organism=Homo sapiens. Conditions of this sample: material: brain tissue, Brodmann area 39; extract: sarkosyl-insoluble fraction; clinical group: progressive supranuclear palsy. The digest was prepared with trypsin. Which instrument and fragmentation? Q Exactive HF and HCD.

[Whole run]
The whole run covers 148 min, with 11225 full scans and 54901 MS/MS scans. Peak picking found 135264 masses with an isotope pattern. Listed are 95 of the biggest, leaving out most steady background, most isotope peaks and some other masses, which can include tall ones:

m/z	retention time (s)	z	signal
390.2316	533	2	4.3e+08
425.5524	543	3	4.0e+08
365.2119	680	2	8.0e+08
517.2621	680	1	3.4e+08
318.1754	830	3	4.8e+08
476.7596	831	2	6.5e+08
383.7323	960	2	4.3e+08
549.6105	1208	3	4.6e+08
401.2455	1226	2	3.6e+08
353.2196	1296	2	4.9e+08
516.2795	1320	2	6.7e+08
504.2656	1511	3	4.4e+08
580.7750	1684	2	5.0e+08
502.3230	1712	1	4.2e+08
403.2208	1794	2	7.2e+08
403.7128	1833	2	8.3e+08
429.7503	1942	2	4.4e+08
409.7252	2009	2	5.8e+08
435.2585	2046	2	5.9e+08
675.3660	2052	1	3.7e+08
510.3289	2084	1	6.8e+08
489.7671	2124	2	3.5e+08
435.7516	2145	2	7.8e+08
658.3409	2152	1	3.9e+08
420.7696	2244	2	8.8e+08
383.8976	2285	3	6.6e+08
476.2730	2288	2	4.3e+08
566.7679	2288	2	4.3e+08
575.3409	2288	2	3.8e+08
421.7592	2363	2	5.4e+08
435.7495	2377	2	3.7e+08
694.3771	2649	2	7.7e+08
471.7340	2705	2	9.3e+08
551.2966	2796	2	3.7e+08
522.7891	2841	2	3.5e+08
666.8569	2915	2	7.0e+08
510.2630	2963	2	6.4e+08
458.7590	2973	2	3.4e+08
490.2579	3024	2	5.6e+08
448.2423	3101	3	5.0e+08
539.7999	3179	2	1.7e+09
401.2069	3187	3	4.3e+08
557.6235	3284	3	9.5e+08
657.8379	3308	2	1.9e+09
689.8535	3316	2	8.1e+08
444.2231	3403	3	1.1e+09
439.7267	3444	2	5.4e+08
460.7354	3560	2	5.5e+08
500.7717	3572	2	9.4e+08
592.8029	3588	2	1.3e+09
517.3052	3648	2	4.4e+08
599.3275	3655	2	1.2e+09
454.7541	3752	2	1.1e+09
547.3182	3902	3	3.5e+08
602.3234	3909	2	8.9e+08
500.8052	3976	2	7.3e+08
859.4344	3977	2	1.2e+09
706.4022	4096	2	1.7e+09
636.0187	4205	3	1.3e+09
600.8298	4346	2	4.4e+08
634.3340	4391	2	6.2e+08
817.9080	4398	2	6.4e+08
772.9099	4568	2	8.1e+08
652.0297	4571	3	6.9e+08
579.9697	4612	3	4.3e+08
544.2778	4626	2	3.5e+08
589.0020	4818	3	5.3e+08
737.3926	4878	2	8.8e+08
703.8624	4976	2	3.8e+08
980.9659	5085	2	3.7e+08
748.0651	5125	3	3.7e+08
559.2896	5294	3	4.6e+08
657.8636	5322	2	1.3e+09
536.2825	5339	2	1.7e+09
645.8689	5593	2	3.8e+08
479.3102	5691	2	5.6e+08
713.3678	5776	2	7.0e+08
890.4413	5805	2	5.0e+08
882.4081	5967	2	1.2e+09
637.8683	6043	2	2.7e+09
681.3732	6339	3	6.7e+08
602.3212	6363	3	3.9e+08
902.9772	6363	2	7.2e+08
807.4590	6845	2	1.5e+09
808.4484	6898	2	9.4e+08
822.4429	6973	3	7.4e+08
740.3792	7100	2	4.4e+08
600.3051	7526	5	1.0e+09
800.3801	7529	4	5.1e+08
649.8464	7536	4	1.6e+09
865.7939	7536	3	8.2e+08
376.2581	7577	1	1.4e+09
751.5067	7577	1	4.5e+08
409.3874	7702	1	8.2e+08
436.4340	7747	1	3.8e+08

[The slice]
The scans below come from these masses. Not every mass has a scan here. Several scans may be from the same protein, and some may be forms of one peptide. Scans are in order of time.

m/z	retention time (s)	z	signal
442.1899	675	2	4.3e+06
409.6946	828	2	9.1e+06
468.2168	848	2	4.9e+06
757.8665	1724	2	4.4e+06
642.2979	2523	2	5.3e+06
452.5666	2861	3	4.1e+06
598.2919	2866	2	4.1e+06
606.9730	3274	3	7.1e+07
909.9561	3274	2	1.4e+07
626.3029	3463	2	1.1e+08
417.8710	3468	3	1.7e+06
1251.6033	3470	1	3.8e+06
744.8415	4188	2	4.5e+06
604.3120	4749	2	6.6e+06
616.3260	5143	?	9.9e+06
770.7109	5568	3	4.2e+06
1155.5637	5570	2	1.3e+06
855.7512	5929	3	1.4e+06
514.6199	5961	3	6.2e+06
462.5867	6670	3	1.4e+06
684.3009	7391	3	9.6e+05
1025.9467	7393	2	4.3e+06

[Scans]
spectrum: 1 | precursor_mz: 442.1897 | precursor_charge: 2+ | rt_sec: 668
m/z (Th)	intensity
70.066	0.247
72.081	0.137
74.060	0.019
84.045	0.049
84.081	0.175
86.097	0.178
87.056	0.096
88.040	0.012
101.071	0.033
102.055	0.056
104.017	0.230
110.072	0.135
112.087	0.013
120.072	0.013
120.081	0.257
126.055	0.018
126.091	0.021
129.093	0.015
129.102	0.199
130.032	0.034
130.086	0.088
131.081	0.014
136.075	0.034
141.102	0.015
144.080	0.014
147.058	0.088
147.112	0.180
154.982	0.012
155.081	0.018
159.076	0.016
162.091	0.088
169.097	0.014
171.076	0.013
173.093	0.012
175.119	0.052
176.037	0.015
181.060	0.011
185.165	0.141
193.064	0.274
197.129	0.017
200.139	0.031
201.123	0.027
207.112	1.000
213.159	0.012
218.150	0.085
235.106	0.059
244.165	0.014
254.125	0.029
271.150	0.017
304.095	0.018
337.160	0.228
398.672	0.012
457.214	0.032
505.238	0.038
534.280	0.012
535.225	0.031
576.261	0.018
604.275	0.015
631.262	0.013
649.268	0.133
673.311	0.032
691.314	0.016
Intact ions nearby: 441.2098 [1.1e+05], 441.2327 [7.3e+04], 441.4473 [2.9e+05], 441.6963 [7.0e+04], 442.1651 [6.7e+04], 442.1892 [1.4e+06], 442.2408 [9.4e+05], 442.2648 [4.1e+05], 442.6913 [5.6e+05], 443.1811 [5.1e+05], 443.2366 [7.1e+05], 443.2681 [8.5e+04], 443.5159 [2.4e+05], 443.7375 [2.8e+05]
Peak identities: y1 +C(+71.04) = 193.064 | y4 +RGE = 535.225 | y5 +N = 649.268 | y6^2 +F = 398.672 | b2 +SF = 235.106 | b6 = 691.314 | y2-H2O = 304.095 | y5-H2O = 631.262 | a2 = 207.112 | int NR = 271.150 | int NRGE = 457.214 | imm E-H2O = 84.045 | imm N = 87.056 | imm E = 102.055 | imm R-NH3 = 112.087 | imm F = 120.081
What it could be:
1) SFNRGEC(+71.04) (confidence 0.55)
From: Immunoglobulin kappa light chain (P0DOX7) (or a close relative), if the peptide is right

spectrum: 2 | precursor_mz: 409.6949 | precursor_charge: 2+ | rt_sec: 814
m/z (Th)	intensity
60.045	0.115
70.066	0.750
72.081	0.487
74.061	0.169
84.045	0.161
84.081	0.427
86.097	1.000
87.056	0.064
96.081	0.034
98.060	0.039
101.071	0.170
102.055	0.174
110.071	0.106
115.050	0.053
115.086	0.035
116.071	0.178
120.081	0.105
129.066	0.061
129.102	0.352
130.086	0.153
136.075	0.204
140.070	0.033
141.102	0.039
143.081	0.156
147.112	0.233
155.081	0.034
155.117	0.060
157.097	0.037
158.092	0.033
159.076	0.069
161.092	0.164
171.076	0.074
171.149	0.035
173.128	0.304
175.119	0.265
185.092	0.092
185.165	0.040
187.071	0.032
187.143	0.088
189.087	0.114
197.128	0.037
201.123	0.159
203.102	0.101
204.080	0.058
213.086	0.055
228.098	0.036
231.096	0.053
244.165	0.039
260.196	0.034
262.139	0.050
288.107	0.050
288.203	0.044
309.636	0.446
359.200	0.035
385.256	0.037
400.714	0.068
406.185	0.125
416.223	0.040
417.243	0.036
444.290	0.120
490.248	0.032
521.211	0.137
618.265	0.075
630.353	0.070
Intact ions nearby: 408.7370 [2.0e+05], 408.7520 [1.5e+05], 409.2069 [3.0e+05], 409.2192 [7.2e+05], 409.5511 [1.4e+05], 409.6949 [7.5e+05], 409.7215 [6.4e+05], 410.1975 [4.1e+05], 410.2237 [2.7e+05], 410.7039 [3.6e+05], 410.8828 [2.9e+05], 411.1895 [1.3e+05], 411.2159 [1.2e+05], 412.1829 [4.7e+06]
Peak identities: y1 +R = 175.119 | y3 +QC = 406.185 | y4 +D = 521.211 | y5 +P = 618.265 | y5^2 = 309.636 | b2 +LS = 201.123 | y1-NH3 = 158.092 | a2 = 173.128 | imm S = 60.045 | imm P = 70.066 | imm Q-NH3 = 84.045 | imm L/I = 86.097 | imm Q = 101.071
What it could be:
1) LSPDQCR (confidence 0.85)
From: Acylamino-acid-releasing enzyme (APEH, P13798)

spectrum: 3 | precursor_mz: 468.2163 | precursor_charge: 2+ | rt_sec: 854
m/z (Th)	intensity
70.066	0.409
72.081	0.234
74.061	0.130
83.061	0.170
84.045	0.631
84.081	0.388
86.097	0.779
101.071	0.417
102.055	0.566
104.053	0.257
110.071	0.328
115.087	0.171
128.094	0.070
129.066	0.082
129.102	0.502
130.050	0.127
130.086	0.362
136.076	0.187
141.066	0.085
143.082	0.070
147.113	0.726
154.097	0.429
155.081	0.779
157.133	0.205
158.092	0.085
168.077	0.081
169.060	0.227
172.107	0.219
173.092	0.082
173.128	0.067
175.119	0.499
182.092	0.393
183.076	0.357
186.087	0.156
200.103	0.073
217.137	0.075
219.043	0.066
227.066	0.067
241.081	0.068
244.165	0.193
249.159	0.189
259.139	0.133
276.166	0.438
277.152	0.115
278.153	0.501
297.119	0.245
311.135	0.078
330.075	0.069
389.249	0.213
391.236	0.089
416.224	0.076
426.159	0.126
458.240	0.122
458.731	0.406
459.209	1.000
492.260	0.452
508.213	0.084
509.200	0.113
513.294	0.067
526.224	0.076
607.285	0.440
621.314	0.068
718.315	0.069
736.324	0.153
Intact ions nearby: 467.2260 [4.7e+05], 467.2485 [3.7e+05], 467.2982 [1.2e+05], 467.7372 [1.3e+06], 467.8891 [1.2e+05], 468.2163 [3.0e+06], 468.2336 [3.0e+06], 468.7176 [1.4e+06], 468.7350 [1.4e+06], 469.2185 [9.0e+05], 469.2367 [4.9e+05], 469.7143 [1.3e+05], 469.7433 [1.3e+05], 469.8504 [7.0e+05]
Peak identities: y1 +R = 175.119 | y2 +T = 276.166 | y3 +I = 389.249 | y4 +C = 492.260 | y5 +D = 607.285 | y6 +E = 736.324 | b2 +QA = 200.103 | y1-NH3 = 158.092 | y2-NH3 = 259.139 | y6-H2O = 718.315 | b2-H2O = 182.092 | b2-NH3 = 183.076 | b3-H2O = 311.135 | b4-H2O = 426.159 | a1 = 101.071 | a2 = 172.107 | prec-H2O^2 = 459.209 | imm T = 74.061 | imm E-H2O = 84.045 | imm L/I = 86.097 | imm E = 102.055
What it could be:
1) QAEDCITR (confidence 0.99)
From: Glutathione S-transferase LANCL1 (LANCL1, O43813)

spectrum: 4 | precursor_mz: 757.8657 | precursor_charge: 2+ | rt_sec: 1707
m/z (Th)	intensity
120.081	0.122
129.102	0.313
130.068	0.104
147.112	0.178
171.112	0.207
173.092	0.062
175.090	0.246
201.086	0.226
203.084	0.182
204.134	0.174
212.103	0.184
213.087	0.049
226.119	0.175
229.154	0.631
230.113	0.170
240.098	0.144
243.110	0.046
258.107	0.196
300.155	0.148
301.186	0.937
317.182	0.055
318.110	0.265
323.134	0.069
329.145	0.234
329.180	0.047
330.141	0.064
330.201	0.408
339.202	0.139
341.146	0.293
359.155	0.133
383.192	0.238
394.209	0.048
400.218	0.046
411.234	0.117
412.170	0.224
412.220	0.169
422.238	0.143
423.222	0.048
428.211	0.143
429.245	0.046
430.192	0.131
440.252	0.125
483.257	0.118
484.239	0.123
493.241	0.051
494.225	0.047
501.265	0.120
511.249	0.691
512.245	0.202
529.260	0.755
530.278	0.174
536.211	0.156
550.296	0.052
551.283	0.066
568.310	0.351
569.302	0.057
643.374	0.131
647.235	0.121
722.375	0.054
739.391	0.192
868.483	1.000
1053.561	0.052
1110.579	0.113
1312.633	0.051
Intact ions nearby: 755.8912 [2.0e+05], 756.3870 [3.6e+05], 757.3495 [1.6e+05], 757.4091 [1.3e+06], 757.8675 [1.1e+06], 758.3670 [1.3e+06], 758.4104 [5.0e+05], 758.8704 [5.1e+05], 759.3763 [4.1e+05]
Peak identities: y1 +K = 147.112 | y2 +G = 204.134 | y3 +P = 301.186 | y4 +Q = 429.245 | y6 +LT = 643.374 | y8 +PQ = 868.483 | y10 +GQ = 1053.561 | y11 +G = 1110.579 | y13 +DS = 1312.633 | b2 +MA = 203.084 | b3 +D = 318.110 | b7 = 647.235 | y1-H2O = 129.102 | y4-H2O = 411.234 | y4-NH3 = 412.220 | a2 = 175.090 | int GGQ = 243.110 | int SGGQ = 330.141 | int PQL = 339.202 | int PQLTQ = 568.310
What it could be:
1) MADSGGQPQLTQPGK (confidence 0.99)
From: Protein NDRG2 (NDRG2, Q9UN36)

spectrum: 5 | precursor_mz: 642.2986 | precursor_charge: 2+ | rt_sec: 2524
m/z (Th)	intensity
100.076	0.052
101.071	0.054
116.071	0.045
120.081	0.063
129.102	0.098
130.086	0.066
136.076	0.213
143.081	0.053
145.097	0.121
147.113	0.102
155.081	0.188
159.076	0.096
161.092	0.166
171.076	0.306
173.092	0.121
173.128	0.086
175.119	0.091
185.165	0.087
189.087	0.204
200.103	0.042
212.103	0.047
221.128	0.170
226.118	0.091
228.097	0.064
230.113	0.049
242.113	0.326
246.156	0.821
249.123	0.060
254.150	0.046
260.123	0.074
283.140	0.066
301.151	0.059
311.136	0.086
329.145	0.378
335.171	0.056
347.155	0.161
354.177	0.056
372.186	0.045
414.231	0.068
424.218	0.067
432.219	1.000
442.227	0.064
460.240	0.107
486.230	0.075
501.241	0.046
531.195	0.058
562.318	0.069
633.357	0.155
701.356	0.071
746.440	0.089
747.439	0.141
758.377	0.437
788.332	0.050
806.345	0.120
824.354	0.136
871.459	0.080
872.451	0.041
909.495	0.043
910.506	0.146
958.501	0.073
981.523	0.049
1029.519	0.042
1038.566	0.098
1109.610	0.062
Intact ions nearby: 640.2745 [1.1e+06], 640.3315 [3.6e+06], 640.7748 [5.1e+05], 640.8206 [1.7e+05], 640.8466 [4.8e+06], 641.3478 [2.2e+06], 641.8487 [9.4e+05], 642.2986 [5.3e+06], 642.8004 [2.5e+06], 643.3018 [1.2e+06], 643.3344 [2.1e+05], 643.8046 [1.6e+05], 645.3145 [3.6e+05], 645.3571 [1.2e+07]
Peak identities: y1 +R = 175.119 | y2 +A = 246.156 | y4 +AD = 432.219 | y8 = 824.354 | b2 +TS = 189.087 | b3 +A = 260.123 | b4 +S = 347.155 | b5 +I = 460.240 | y8-H2O = 806.345 | b2-H2O = 171.076 | b3-H2O = 242.113 | b4-H2O = 329.145 | b5-H2O = 442.227 | a2 = 161.092 | int SA = 159.076
What it could be:
1) TSASIGSLC(+31.99)ADAR (confidence 0.85)
From: Myelin proteolipid protein (PLP1, P60201)

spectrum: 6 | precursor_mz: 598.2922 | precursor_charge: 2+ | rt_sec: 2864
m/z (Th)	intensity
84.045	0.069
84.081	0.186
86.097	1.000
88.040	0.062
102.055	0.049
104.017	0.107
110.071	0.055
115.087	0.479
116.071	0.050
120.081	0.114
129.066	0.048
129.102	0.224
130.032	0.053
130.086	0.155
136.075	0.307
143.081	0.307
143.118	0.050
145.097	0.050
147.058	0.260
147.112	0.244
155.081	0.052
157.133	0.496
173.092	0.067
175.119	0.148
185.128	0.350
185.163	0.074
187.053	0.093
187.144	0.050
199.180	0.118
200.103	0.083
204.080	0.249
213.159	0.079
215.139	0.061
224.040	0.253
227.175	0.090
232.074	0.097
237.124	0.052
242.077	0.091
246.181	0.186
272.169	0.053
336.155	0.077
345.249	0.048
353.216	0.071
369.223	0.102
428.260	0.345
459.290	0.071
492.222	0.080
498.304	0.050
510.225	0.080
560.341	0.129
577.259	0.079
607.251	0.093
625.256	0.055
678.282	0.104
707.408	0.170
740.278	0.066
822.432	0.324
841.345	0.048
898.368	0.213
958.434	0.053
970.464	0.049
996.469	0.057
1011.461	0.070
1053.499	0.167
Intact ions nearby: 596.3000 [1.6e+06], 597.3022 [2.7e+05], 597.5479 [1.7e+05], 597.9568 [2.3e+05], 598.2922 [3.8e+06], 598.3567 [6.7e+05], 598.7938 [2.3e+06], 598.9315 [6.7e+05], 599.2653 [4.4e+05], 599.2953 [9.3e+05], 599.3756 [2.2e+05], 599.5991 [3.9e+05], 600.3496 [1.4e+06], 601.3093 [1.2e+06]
Peak identities: y1 +K = 147.112 | y4 +NQC = 492.222 | y5 +D = 607.251 | y6 +A = 678.282 | y7 +Y = 841.345 | y8 +G = 898.368 | y9 +L = 1011.461 | b2 +AL = 185.128 | y1-H2O = 129.102 | y1-NH3 = 130.086 | a2 = 157.133 | imm Q-NH3 = 84.045 | imm K-NH3 = 84.081 | imm L/I = 86.097 | imm D = 88.040 | imm Y = 136.075
What it could be:
1) ALLGYADNQCK (confidence 0.99)
From: Glyoxalase domain-containing protein 4 (GLOD4, Q9HC38)

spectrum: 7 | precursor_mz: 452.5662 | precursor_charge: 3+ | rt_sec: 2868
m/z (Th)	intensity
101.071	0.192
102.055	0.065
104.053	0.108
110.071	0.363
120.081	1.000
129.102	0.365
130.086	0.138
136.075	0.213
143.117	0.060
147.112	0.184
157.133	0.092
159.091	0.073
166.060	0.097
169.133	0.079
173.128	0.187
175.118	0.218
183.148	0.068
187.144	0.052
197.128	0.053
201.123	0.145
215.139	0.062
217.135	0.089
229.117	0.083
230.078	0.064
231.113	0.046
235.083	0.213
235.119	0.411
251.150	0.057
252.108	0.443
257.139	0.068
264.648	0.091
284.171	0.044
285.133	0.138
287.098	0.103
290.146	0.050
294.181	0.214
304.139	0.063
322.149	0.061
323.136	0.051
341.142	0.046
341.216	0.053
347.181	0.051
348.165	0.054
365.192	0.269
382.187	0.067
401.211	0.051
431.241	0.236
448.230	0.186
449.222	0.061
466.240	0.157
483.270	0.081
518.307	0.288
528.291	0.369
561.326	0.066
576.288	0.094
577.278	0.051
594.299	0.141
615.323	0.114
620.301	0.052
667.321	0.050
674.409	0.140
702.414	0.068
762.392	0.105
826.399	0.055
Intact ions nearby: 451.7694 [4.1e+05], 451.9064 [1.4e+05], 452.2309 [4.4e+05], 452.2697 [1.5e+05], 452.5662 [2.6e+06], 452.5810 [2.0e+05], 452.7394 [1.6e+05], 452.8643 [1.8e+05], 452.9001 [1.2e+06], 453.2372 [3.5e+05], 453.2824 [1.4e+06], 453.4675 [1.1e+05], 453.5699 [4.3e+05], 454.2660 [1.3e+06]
Peak identities: y1 +K = 147.112 | y2 +F = 294.181 | y3 +H = 431.241 | y4 +P = 528.291 | y4^2 = 264.648 | y5 +S = 615.323 | y6 +F = 762.392 | b2 +NH = 252.108 | b3 +L = 365.192 | b4 +T = 466.240 | b5 +Q = 594.299 | y1-H2O = 129.102 | y1-NH3 = 130.086 | b2-NH3 = 235.083 | b3-H2O = 347.181 | b3-NH3 = 348.165 | b4-H2O = 448.230 | b5-H2O = 576.288 | int LT-CO = 187.144 | int LT-H2O = 197.128 | int LT = 215.139 | int PH = 235.119 | int HL = 251.150 | int HF-CO = 257.139 | int HF = 285.133 | int SPH-H2O = 304.139 | int SPH = 322.149 | int PHF = 382.187 | imm Q = 101.071 | imm H = 110.071 | imm F = 120.081
What it could be:
1) NHLTQFSPHFK (confidence 0.99)
From: Glycogen debranching enzyme (AGL, P35573)

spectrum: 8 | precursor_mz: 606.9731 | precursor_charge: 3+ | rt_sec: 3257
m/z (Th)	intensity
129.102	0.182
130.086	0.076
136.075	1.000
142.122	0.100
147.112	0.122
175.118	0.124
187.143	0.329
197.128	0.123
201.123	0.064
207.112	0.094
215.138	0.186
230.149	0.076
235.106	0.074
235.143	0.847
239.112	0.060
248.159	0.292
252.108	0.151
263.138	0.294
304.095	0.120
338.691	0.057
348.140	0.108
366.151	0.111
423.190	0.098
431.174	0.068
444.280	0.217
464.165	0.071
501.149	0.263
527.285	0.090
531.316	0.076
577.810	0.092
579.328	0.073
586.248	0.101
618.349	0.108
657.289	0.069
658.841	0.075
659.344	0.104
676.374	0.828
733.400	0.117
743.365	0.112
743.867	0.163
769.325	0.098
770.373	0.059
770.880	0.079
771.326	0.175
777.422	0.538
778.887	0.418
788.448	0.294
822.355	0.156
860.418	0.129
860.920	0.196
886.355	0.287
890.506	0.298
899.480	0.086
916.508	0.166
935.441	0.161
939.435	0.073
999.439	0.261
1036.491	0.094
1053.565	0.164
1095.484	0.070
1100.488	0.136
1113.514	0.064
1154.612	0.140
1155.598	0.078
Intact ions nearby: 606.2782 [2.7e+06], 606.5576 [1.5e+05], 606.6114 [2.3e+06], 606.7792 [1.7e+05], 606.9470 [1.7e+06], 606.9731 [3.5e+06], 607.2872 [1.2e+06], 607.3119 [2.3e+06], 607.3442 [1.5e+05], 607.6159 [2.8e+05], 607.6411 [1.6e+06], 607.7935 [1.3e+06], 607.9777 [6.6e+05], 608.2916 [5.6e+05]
Peak identities: y1 +K = 147.112 | y2 +T = 248.159 | y4 +PV = 444.280 | y5 +S = 531.316 | y6 +S = 618.349 | y8 +GL = 788.448 | y9 +Q = 916.508 | y10 +H = 1053.565 | y10^2 = 527.285 | y11 +T = 1154.612 | y11^2 = 577.810 | y14^2 +CEV = 743.365 | y15^2 +A = 778.887 | y16^2 +Y = 860.418 | b2 +VY = 263.138 | y1-H2O = 129.102 | y1-NH3 = 130.086 | y2-H2O = 230.149 | y9-NH3 = 899.480 | y15-NH3^2 = 770.373 | a2 = 235.143 | int PV = 197.128 | int VT = 201.123 | int YA-CO = 207.112 | int YA = 235.106 | int TH = 239.112 | int ACE = 304.095 | imm Y = 136.075 | y14^2 M+1 = 743.867 | y15-NH3^2 M+1 = 770.880 | y16^2 M+1 = 860.920
What it could be:
1) VYACEVTHQGLSSPVTK (confidence 0.99)
From: Immunoglobulin kappa light chain (P0DOX7) (or a close relative)

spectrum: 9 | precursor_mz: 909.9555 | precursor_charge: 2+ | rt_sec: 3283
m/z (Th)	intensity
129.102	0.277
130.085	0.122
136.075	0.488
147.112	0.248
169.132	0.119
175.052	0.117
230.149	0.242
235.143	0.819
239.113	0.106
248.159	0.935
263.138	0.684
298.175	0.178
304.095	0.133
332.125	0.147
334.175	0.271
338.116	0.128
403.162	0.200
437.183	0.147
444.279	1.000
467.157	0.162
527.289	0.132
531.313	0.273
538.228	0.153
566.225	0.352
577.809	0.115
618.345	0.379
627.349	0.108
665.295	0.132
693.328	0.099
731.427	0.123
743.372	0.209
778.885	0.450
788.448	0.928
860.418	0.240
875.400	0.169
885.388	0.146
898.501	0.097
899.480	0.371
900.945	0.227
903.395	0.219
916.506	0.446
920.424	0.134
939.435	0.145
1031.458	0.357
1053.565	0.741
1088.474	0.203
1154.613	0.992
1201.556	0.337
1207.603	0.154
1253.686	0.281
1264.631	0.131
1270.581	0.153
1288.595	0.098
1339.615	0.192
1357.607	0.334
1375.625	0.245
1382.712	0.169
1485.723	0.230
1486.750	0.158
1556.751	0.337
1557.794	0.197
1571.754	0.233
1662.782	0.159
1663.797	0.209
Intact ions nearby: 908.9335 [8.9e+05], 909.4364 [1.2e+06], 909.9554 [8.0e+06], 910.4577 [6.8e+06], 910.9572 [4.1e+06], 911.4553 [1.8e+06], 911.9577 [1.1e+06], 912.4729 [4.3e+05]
Same neutral mass as scan 8, at another charge and at about the same time. Recurring here: that scan's y9, y10, y10^2, y11, y11^2, y14^2, y15^2 and y16^2.
Peak identities: y1 +K = 147.112 | y2 +T = 248.159 | y4 +PV = 444.279 | y5 +S = 531.313 | y6 +S = 618.345 | y7 +L = 731.427 | y8 +G = 788.448 | y9 +Q = 916.506 | y10 +H = 1053.565 | y10^2 = 527.289 | y11 +T = 1154.613 | y11^2 = 577.809 | y12 +V = 1253.686 | y12^2 = 627.349 | y13 +E = 1382.712 | y14 +C = 1485.723 | y14^2 = 743.372 | y15 +A = 1556.751 | y15^2 = 778.885 | y16^2 +Y = 860.418 | b2 +VY = 263.138 | b3 +A = 334.175 | b4 +C = 437.183 | b5 +E = 566.225 | b6 +V = 665.295 | b8 +TH = 903.395 | b9 +Q = 1031.458 | b10 +G = 1088.474 | b11 +L = 1201.556 | b12 +S = 1288.595 | b13 +S = 1375.625 | b15 +PV = 1571.754 | y1-H2O = 129.102 | y1-NH3 = 130.085 | y2-H2O = 230.149 | y9-H2O = 898.501 | y9-NH3 = 899.480 | b8-H2O = 885.388 | b12-H2O = 1270.581 | b13-H2O = 1357.607 | a2 = 235.143 | a5 = 538.228 | a8 = 875.400 | prec-H2O^2 = 900.945 | int AC = 175.052 | int TH = 239.113 | int PVT = 298.175 | int ACE = 304.095 | int CEV = 332.125 | int YAC = 338.116 | int ACEV = 403.162 | int YACE = 467.157 | imm Y = 136.075
What it could be:
1) VYACEVTHQGLSSPVTK (confidence 0.99)
From: Immunoglobulin kappa light chain (P0DOX7) (or a close relative)

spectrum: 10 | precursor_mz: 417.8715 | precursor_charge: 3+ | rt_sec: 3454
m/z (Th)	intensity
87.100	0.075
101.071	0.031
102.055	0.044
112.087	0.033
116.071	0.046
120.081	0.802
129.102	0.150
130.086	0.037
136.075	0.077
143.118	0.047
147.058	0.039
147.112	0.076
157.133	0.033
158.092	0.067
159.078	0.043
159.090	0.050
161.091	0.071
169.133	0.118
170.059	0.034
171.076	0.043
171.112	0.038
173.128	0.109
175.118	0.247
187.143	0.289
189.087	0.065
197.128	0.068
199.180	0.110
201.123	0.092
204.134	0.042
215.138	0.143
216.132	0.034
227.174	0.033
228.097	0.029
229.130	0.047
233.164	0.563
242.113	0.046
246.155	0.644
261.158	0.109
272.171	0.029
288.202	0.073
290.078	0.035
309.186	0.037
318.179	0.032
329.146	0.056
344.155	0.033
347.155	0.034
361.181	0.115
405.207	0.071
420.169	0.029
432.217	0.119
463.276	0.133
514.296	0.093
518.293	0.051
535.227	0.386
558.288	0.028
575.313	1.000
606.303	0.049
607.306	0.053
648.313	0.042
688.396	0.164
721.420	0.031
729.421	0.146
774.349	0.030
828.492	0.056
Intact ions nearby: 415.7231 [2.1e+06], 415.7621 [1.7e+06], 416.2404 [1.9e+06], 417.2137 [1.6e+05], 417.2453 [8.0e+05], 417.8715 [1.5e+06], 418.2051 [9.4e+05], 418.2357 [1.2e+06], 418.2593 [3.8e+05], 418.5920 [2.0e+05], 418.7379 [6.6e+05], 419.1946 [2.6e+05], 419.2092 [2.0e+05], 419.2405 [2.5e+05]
Against scan 5, this peptide measures about 31.99 Da lighter. Recurring here: scan 5's b2, b4, y1, y2 and y4.
Peak identities: y1 +R = 175.118 | y2 +A = 246.155 | y3 +D = 361.181 | y4 +A = 432.217 | y5 +C = 535.227 | y6 +L = 648.313 | b2 +TS = 189.087 | b4 +AS = 347.155 | y1-NH3 = 158.092 | y2-NH3 = 229.130 | y3-NH3 = 344.155 | y8-H2O = 774.349 | b2-H2O = 171.076 | b3-H2O = 242.113 | b4-H2O = 329.146 | a2 = 161.091 | int CAD = 290.078 | imm R-NH3 = 112.087
What it could be:
1) TSASIGSLCADAR (confidence 0.99)
From: Myelin proteolipid protein (PLP1, P60201)
Looks chimeric with: FLGLTER (2+), giving b2 = 261.158 | b3 = 318.179 | y3 = 405.207 | y4 = 518.293 | y5 = 575.313 | y6 = 688.396

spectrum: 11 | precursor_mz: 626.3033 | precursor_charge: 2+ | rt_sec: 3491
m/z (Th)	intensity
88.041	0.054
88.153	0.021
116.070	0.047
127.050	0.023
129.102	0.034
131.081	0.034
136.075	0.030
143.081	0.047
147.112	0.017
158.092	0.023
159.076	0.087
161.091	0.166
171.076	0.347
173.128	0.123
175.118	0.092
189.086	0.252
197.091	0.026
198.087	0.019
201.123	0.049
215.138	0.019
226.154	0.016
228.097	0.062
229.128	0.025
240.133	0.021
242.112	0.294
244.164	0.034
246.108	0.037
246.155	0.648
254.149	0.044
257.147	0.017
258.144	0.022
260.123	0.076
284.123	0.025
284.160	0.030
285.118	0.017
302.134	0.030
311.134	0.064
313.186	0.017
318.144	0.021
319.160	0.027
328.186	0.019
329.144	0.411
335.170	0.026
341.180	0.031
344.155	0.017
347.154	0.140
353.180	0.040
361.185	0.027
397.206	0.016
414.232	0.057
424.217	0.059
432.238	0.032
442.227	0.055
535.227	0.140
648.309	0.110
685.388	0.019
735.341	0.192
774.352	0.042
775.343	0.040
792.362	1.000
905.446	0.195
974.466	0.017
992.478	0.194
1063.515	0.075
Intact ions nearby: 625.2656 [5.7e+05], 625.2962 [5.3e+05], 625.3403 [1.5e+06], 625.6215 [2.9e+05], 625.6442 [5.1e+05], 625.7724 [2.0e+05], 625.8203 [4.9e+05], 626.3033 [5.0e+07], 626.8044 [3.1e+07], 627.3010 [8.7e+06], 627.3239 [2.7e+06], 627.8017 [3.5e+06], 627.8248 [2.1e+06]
Same neutral mass as scan 10, at another charge. Recurring here: scan 10's b2, b4, y1, y2, y5 and y6.
Peak identities: y1 +R = 175.118 | y2 +A = 246.155 | y5 +CAD = 535.227 | y6 +L = 648.309 | y7 +S = 735.341 | y8 +G = 792.362 | y9 +I = 905.446 | y10 +S = 992.478 | y11 +A = 1063.515 | b2 +TS = 189.086 | b3 +A = 260.123 | b4 +S = 347.154 | y1-NH3 = 158.092 | y2-NH3 = 229.128 | y3-NH3 = 344.155 | y8-H2O = 774.352 | y8-NH3 = 775.343 | y10-H2O = 974.466 | b2-H2O = 171.076 | b3-H2O = 242.112 | b4-H2O = 329.144 | b5-H2O = 442.227 | a2 = 161.091 | a4 = 319.160 | int SA-CO = 131.081 | int SA = 159.076 | int SI-CO = 173.128 | int SI = 201.123 | int SAS-H2O = 228.097 | int SIG-H2O = 240.133 | int SAS = 246.108 | int SIG = 258.144
What it could be:
1) TSASIGSLCADAR (confidence 0.99)
From: Myelin proteolipid protein (PLP1, P60201)

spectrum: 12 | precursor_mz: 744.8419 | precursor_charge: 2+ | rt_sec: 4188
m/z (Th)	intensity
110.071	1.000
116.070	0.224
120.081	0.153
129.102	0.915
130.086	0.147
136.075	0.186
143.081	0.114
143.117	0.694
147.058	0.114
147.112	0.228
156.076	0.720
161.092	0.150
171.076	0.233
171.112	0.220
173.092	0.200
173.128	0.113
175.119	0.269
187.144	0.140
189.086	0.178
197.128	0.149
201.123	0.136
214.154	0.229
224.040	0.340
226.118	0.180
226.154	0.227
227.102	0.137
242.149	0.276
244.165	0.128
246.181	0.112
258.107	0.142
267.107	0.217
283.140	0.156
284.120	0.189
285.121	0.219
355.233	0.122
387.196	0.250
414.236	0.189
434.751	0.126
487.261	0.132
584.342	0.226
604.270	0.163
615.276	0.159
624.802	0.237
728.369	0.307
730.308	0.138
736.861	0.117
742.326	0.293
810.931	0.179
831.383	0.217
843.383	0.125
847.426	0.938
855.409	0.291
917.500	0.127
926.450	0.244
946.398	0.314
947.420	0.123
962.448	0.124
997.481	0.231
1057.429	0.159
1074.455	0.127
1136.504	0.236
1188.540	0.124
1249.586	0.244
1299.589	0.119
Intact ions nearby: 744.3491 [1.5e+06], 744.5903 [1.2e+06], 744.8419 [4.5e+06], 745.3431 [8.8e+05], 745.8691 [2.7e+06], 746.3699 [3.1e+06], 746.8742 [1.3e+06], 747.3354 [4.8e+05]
Peak identities: y1 +K = 147.112 | y4 +PWG = 487.261 | y7 +PSG = 728.369 | y8 +C = 831.383 | y9 +D = 946.398 | y10 +Q = 1074.455 | y1-H2O = 129.102 | y1-NH3 = 130.086 | y10-NH3 = 1057.429 | b3-H2O = 284.120 | a2 = 173.092
What it could be:
1) EATLQDCPSGPWGK (confidence 0.90)
From: CD5 antigen-like (CD5L, O43866)

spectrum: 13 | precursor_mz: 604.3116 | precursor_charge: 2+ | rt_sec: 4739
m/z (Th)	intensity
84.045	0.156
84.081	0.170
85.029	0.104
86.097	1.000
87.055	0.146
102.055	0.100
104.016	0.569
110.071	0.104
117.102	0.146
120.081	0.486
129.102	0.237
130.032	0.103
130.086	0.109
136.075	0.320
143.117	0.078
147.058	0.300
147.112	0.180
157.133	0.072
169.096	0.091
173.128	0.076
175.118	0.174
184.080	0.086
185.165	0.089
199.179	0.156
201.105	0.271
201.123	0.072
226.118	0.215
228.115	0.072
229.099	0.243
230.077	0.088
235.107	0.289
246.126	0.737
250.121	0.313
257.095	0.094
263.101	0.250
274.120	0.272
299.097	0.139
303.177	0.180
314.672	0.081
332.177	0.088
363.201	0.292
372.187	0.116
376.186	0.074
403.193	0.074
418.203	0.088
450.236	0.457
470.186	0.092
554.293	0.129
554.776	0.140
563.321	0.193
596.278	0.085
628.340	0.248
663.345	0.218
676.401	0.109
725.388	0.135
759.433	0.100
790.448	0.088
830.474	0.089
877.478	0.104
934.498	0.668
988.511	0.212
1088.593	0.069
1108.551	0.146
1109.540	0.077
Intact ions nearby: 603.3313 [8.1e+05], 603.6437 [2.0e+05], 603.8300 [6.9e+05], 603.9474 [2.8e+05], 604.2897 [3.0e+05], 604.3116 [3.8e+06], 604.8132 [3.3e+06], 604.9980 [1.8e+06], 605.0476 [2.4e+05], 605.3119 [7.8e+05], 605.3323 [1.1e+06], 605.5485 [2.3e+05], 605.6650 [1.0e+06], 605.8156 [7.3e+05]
Peak identities: y1 +K = 147.112 | y2 +C = 250.121 | y3 +I = 363.201 | y4 +S = 450.236 | y5 +L = 563.321 | y6 +L = 676.401 | y7 +N = 790.448 | y8 +S = 877.478 | y9 +G = 934.498 | y10 +C(+71.04) = 1108.551 | y10^2 = 554.776 | b2 +VC(+71.04) = 274.120 | y1-H2O = 129.102 | y1-NH3 = 130.086 | a2 = 246.126 | int GSNL = 372.187 | imm K-NH3 = 84.081 | imm L/I = 86.097 | imm N = 87.055
What it could be:
1) VC(+71.04)GSNLLSICK (confidence 0.90)
From: Myelin proteolipid protein (PLP1, P60201)

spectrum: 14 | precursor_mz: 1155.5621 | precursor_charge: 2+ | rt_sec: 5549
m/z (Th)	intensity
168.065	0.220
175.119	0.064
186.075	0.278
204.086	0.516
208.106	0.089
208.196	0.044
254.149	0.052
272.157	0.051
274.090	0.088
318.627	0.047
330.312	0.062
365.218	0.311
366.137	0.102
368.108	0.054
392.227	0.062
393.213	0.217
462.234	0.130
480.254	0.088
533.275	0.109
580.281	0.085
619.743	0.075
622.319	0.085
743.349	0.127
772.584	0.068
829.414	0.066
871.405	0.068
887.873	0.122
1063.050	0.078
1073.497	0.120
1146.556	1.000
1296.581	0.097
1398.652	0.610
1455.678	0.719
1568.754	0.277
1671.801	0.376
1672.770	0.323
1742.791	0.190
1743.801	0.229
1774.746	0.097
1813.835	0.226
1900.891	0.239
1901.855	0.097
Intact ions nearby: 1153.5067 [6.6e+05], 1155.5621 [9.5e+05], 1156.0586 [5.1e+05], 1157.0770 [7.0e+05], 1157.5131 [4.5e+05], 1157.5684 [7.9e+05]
Peak identities: y1 +R = 175.119 | y5 = 580.281 | y6 +Y = 743.349 | y7 +Q = 871.405 | y9 +TT = 1073.497 | y12 +PEV = 1398.652 | y13 +G = 1455.678 | y14 +L = 1568.754 | y15 +C = 1671.801 | y16 +A = 1742.791 | y17 +A = 1813.835 | y18 +S = 1900.891 | b2-H2O = 208.106 | b4-H2O = 392.227 | b4-NH3 = 393.213 | b5-NH3 = 480.254 | b7-NH3 = 622.319 | prec-H2O^2 = 1146.556 | int ALS-H2O = 254.149 | int ALS = 272.157 | y16 M+1 = 1743.801
What it could be:
1) QPALSAACLGPEVTTQYGGQYR (confidence 0.99)
From: Acylamino-acid-releasing enzyme (APEH, P13798)

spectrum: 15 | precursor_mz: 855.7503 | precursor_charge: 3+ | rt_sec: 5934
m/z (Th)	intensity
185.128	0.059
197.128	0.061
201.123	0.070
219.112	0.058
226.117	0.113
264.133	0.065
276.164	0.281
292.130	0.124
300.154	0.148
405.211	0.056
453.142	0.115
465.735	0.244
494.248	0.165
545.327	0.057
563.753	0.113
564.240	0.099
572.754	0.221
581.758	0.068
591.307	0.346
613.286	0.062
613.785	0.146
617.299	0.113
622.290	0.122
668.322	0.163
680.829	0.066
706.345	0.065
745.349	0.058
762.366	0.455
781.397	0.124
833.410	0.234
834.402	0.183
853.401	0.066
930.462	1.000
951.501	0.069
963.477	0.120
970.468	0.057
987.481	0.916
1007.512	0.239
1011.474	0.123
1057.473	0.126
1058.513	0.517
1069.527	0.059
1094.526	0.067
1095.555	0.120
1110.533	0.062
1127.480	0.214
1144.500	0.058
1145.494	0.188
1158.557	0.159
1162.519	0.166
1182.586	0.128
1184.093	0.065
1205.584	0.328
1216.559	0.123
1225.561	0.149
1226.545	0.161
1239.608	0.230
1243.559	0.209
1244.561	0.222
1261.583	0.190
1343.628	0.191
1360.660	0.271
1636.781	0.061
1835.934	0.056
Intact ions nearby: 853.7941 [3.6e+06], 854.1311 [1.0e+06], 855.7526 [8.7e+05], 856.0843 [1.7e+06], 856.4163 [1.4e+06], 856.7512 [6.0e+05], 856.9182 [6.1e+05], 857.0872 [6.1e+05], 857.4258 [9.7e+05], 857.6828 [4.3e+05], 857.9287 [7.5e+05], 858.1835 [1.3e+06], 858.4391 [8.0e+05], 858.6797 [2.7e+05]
Peak identities: y2 +TR = 276.164 | y5 +SVE = 591.307 | y7 +GN = 762.366 | y8 +A = 833.410 | y9 +P = 930.462 | y9^2 = 465.735 | y10 +G = 987.481 | y10^2 = 494.248 | y11 +A = 1058.513 | y12 +F = 1205.584 | b2 +QY = 292.130 | b3 +L = 405.211 | b10 = 1162.519 | b10^2 = 581.758 | b11 +V = 1261.583 | b12 +V = 1360.660 | b12^2 = 680.829 | y7-NH3 = 745.349 | y10-NH3 = 970.468 | b9-H2O = 1057.473 | b10-H2O = 1144.500 | b10-NH3 = 1145.494 | b10-H2O^2 = 572.754 | b11-H2O = 1243.559 | b11-NH3 = 1244.561 | b11-H2O^2 = 622.290 | b12-NH3 = 1343.628 | a2 = 264.133 | int FA = 219.112 | int AGP = 226.117
What it could be:
1) QYLVFHDGDSVVFAGPAGNSVETR (confidence 0.99)
From: Acylamino-acid-releasing enzyme (APEH, P13798)

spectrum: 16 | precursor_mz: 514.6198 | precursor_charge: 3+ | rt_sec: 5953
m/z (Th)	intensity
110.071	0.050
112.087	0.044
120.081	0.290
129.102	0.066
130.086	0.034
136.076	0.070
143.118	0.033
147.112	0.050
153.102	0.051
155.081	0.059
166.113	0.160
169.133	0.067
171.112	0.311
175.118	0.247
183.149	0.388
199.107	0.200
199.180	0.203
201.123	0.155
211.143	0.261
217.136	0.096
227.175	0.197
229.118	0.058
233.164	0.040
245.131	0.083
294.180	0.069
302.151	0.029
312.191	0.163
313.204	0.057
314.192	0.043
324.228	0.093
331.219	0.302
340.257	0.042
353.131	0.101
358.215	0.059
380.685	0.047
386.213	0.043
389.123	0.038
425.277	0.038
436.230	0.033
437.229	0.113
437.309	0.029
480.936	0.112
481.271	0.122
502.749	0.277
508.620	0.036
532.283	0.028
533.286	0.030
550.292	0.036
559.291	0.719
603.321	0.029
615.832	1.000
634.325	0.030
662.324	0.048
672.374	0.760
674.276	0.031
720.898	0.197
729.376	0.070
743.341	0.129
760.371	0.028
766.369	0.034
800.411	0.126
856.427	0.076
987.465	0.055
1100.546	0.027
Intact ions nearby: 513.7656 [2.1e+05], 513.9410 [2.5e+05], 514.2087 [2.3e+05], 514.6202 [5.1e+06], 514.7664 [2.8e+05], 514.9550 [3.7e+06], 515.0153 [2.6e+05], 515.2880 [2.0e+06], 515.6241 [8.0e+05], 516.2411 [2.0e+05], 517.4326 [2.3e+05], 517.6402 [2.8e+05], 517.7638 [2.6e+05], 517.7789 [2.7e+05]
Peak identities: y1 +R = 175.118 | y2 +R = 331.219 | y2^2 = 166.113 | y6 = 760.371 | y6^2 = 380.685 | y7^2 +L = 437.229 | y8^2 +M = 502.749 | y9^2 +L = 559.291 | y10^2 +L = 615.832 | y11^2 +L = 672.374 | y12^2 +P = 720.898 | y12^3 = 480.936 | b2 +TP = 199.107 | b3 +L = 312.191 | b4 +L = 425.277 | y2-NH3 = 314.192 | y6-NH3 = 743.341 | y7-NH3 = 856.427 | y8-NH3 = 987.465 | y9-NH3 = 1100.546 | y9-H2O^2 = 550.292 | b3-H2O = 294.180 | a2 = 171.112 | prec-H2O^3 = 508.620 | int PL-CO = 183.149 | int LL-CO = 199.180 | int PL = 211.143 | int LM-CO = 217.136 | int LL = 227.175 | int LM = 245.131 | int MLG = 302.151 | int PLL = 324.228 | int LLL = 340.257 | int LLM = 358.215 | int PLLL = 437.309 | imm R-NH3 = 112.087 | y12^3 M+1 = 481.271
What it could be:
1) TPLLLMLGQEDRR (confidence 0.99)
From: Acylamino-acid-releasing enzyme (APEH, P13798)

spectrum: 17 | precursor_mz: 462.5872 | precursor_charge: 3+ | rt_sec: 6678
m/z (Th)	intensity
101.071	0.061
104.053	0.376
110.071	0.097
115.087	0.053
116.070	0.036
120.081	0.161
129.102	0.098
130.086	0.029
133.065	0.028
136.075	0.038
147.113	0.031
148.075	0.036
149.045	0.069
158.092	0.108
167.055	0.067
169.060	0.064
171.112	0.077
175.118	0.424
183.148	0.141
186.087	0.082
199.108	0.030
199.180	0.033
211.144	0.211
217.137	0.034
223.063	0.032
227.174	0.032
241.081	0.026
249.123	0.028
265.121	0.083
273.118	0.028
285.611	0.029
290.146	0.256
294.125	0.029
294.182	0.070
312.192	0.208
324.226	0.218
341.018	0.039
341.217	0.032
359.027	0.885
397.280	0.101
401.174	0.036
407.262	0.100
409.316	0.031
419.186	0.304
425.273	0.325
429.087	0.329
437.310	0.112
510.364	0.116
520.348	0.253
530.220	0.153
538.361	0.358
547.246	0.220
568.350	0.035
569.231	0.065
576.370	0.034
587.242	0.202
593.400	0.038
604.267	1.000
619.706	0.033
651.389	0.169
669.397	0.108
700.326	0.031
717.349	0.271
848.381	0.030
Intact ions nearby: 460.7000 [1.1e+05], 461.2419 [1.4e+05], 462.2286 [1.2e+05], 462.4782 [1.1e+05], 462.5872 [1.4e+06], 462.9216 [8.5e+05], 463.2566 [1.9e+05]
Relative to scan 16, this peptide measures about 156.10 Da lighter. The peaks in common include scan 16's b2, b3, b4 and y1. Shifted by that mass: scan 16's y6 to 604.267 (y5 here).
Peak identities: y1 +R = 175.118 | y2 +D = 290.146 | y3 +E = 419.186 | y4 +Q = 547.246 | y5 +G = 604.267 | y6 +L = 717.349 | y7 +M = 848.381 | b2 +TP = 199.108 | b3 +L = 312.192 | b4 +L = 425.273 | b5 +L = 538.361 | b6 +M = 669.397 | y1-NH3 = 158.092 | y2-NH3 = 273.118 | y3-H2O = 401.174 | y4-NH3 = 530.220 | y4-H2O^2 = 265.121 | y5-NH3 = 587.242 | y5-NH3^2 = 294.125 | y6-NH3 = 700.326 | b3-H2O = 294.182 | b4-H2O = 407.262 | b5-H2O = 520.348 | b6-H2O = 651.389 | a2 = 171.112 | a4 = 397.280 | a5 = 510.364 | int PL-CO = 183.148 | int GQ = 186.087 | int LL-CO = 199.180 | int PL = 211.144 | int LL = 227.174 | int PLL = 324.226 | int PLLL = 437.310 | int PLLLM = 568.350 | imm Q = 101.071 | imm M = 104.053
What it could be:
1) TPLLLMLGQEDR (confidence 0.99)
From: Acylamino-acid-releasing enzyme (APEH, P13798)

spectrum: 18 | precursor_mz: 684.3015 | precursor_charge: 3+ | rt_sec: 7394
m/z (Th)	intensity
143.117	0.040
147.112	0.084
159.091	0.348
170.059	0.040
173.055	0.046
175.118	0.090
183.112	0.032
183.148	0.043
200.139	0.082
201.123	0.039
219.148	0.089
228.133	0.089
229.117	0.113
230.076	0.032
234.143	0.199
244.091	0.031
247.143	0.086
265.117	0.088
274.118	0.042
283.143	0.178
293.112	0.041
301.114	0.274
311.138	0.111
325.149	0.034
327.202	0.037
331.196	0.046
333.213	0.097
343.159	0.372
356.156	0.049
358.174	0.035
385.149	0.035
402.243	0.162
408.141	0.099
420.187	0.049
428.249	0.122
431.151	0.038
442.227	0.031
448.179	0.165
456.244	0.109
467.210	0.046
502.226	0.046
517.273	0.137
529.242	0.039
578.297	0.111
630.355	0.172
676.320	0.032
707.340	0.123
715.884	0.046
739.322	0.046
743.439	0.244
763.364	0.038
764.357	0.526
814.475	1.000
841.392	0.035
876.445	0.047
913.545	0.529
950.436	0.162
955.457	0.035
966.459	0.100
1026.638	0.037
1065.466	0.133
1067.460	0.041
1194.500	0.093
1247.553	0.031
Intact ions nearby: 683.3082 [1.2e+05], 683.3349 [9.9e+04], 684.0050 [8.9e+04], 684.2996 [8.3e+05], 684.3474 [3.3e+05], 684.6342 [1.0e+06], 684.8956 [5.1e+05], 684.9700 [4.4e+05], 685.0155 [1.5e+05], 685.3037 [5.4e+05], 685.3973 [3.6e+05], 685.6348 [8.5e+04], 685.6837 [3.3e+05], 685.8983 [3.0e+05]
Peak identities: y1 +K = 147.112 | y2 +S = 234.143 | y3 +V = 333.213 | y5 +NM = 578.297 | y6 +E = 707.340 | y7 +G = 764.357 | y8 +W = 950.436 | y9 +D = 1065.466 | y10 +E = 1194.500 | b2 +GD = 173.055 | b3 +Q = 301.114 | b4 +F = 448.179 | y8-NH3^2 = 467.210 | b4-NH3 = 431.151 | b5-H2O = 529.242 | a4 = 420.187 | int YED = 408.141 | imm W = 159.091
What it could be:
1) GDQFVFYEDWGENMVSK (confidence 0.99)
From: Acylamino-acid-releasing enzyme (APEH, P13798)
Looks chimeric with: LDNLVAILDINR (2+), giving y1 = 175.118 | b2 = 229.117 | b3 = 343.159 | y3 = 402.243 | b4 = 456.244 | y4 = 517.273 | y5 = 630.355 | y6 = 743.439 | y7 = 814.475 | y8 = 913.545

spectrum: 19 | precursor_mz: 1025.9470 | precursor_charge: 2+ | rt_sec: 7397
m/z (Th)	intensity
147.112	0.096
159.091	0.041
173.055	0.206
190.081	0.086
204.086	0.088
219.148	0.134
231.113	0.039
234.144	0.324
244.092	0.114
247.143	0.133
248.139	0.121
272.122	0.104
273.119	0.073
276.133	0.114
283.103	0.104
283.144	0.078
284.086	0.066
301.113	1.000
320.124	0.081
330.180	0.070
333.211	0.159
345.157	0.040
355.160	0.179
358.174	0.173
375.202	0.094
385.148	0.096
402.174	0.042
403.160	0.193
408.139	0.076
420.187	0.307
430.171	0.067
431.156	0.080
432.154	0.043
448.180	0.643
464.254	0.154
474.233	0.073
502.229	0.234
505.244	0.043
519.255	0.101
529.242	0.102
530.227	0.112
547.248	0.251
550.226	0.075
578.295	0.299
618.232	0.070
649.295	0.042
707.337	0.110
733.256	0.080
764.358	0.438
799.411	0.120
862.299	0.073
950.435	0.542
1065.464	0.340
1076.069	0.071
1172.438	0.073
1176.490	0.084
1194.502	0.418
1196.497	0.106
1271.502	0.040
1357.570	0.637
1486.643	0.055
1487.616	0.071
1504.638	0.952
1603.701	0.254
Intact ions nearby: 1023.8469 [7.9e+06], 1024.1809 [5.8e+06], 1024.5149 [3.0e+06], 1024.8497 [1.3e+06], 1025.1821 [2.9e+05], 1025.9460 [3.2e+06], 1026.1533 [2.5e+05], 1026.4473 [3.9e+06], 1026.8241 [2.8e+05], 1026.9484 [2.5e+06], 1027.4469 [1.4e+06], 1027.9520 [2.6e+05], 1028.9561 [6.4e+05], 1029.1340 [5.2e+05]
Same neutral mass as scan 18, in a different charge state and at about the same time. The peaks in common include that scan's y2, y3, y5, y6, y7, y8, y9 and y10.
Peak identities: y1 +K = 147.112 | y2 +S = 234.144 | y3 +V = 333.211 | y4 +M = 464.254 | y5 +N = 578.295 | y6 +E = 707.337 | y7 +G = 764.358 | y8 +W = 950.435 | y9 +D = 1065.464 | y10 +E = 1194.502 | y11 +Y = 1357.570 | y12 +F = 1504.638 | y13 +V = 1603.701 | b2 +GD = 173.055 | b3 +Q = 301.113 | b4 +F = 448.180 | b5 +V = 547.248 | y10-H2O = 1176.490 | y12-NH3 = 1487.616 | b3-H2O = 283.103 | b3-NH3 = 284.086 | b4-H2O = 430.171 | b4-NH3 = 431.156 | b5-H2O = 529.242 | b5-NH3 = 530.227 | a3 = 273.119 | a4 = 420.187 | a5 = 519.255 | int FV-CO = 219.148 | int DQ = 244.092 | int FV = 247.143 | int QF-CO = 248.139 | int QF = 276.133 | int NMV = 345.157 | int QFV = 375.202 | int YED = 408.139 | int GENM = 432.154 | imm W = 159.091
What it could be:
1) GDQFVFYEDWGENMVSK (confidence 0.99)
From: Acylamino-acid-releasing enzyme (APEH, P13798)

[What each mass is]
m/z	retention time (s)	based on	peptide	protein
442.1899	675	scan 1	SFNRGEC(+71.04) (uncertain)	Immunoglobulin kappa light chain (P0DOX7) (or a close relative), if the peptide is right
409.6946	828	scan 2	LSPDQCR	APEH
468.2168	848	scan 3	QAEDCITR	LANCL1
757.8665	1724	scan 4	MADSGGQPQLTQPGK	NDRG2
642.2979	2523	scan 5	TSASIGSLC(+31.99)ADAR	PLP1
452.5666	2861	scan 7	NHLTQFSPHFK	AGL
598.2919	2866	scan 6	ALLGYADNQCK	GLOD4
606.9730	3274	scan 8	VYACEVTHQGLSSPVTK	Immunoglobulin kappa light chain (P0DOX7) (or a close relative)
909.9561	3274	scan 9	VYACEVTHQGLSSPVTK	Immunoglobulin kappa light chain (P0DOX7) (or a close relative)
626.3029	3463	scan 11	TSASIGSLCADAR	PLP1
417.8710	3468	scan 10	TSASIGSLCADAR	PLP1
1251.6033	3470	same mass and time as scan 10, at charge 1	TSASIGSLCADAR	PLP1
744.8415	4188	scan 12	EATLQDCPSGPWGK	CD5L
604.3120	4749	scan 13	VC(+71.04)GSNLLSICK	PLP1
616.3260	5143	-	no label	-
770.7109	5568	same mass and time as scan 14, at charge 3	QPALSAACLGPEVTTQYGGQYR	APEH
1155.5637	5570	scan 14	QPALSAACLGPEVTTQYGGQYR	APEH
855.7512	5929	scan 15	QYLVFHDGDSVVFAGPAGNSVETR	APEH
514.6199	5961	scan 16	TPLLLMLGQEDRR	APEH
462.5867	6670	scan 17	TPLLLMLGQEDR	APEH
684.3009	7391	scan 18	GDQFVFYEDWGENMVSK	APEH
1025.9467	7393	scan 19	GDQFVFYEDWGENMVSK	APEH

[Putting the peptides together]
- Scans 2, 14, 15, 16, 17, 18 and 19: 6 peptides of Acylamino-acid-releasing enzyme (APEH, P13798). These scans cover residues 23-44, 66-89, 203-219, 307-313 and 665-677 of its 732 residues.
- Scans 5, 10, 11 and 13: 2 peptides of Myelin proteolipid protein (PLP1, P60201). These scans cover residues 193-205 and 219-229 of its 277 residues.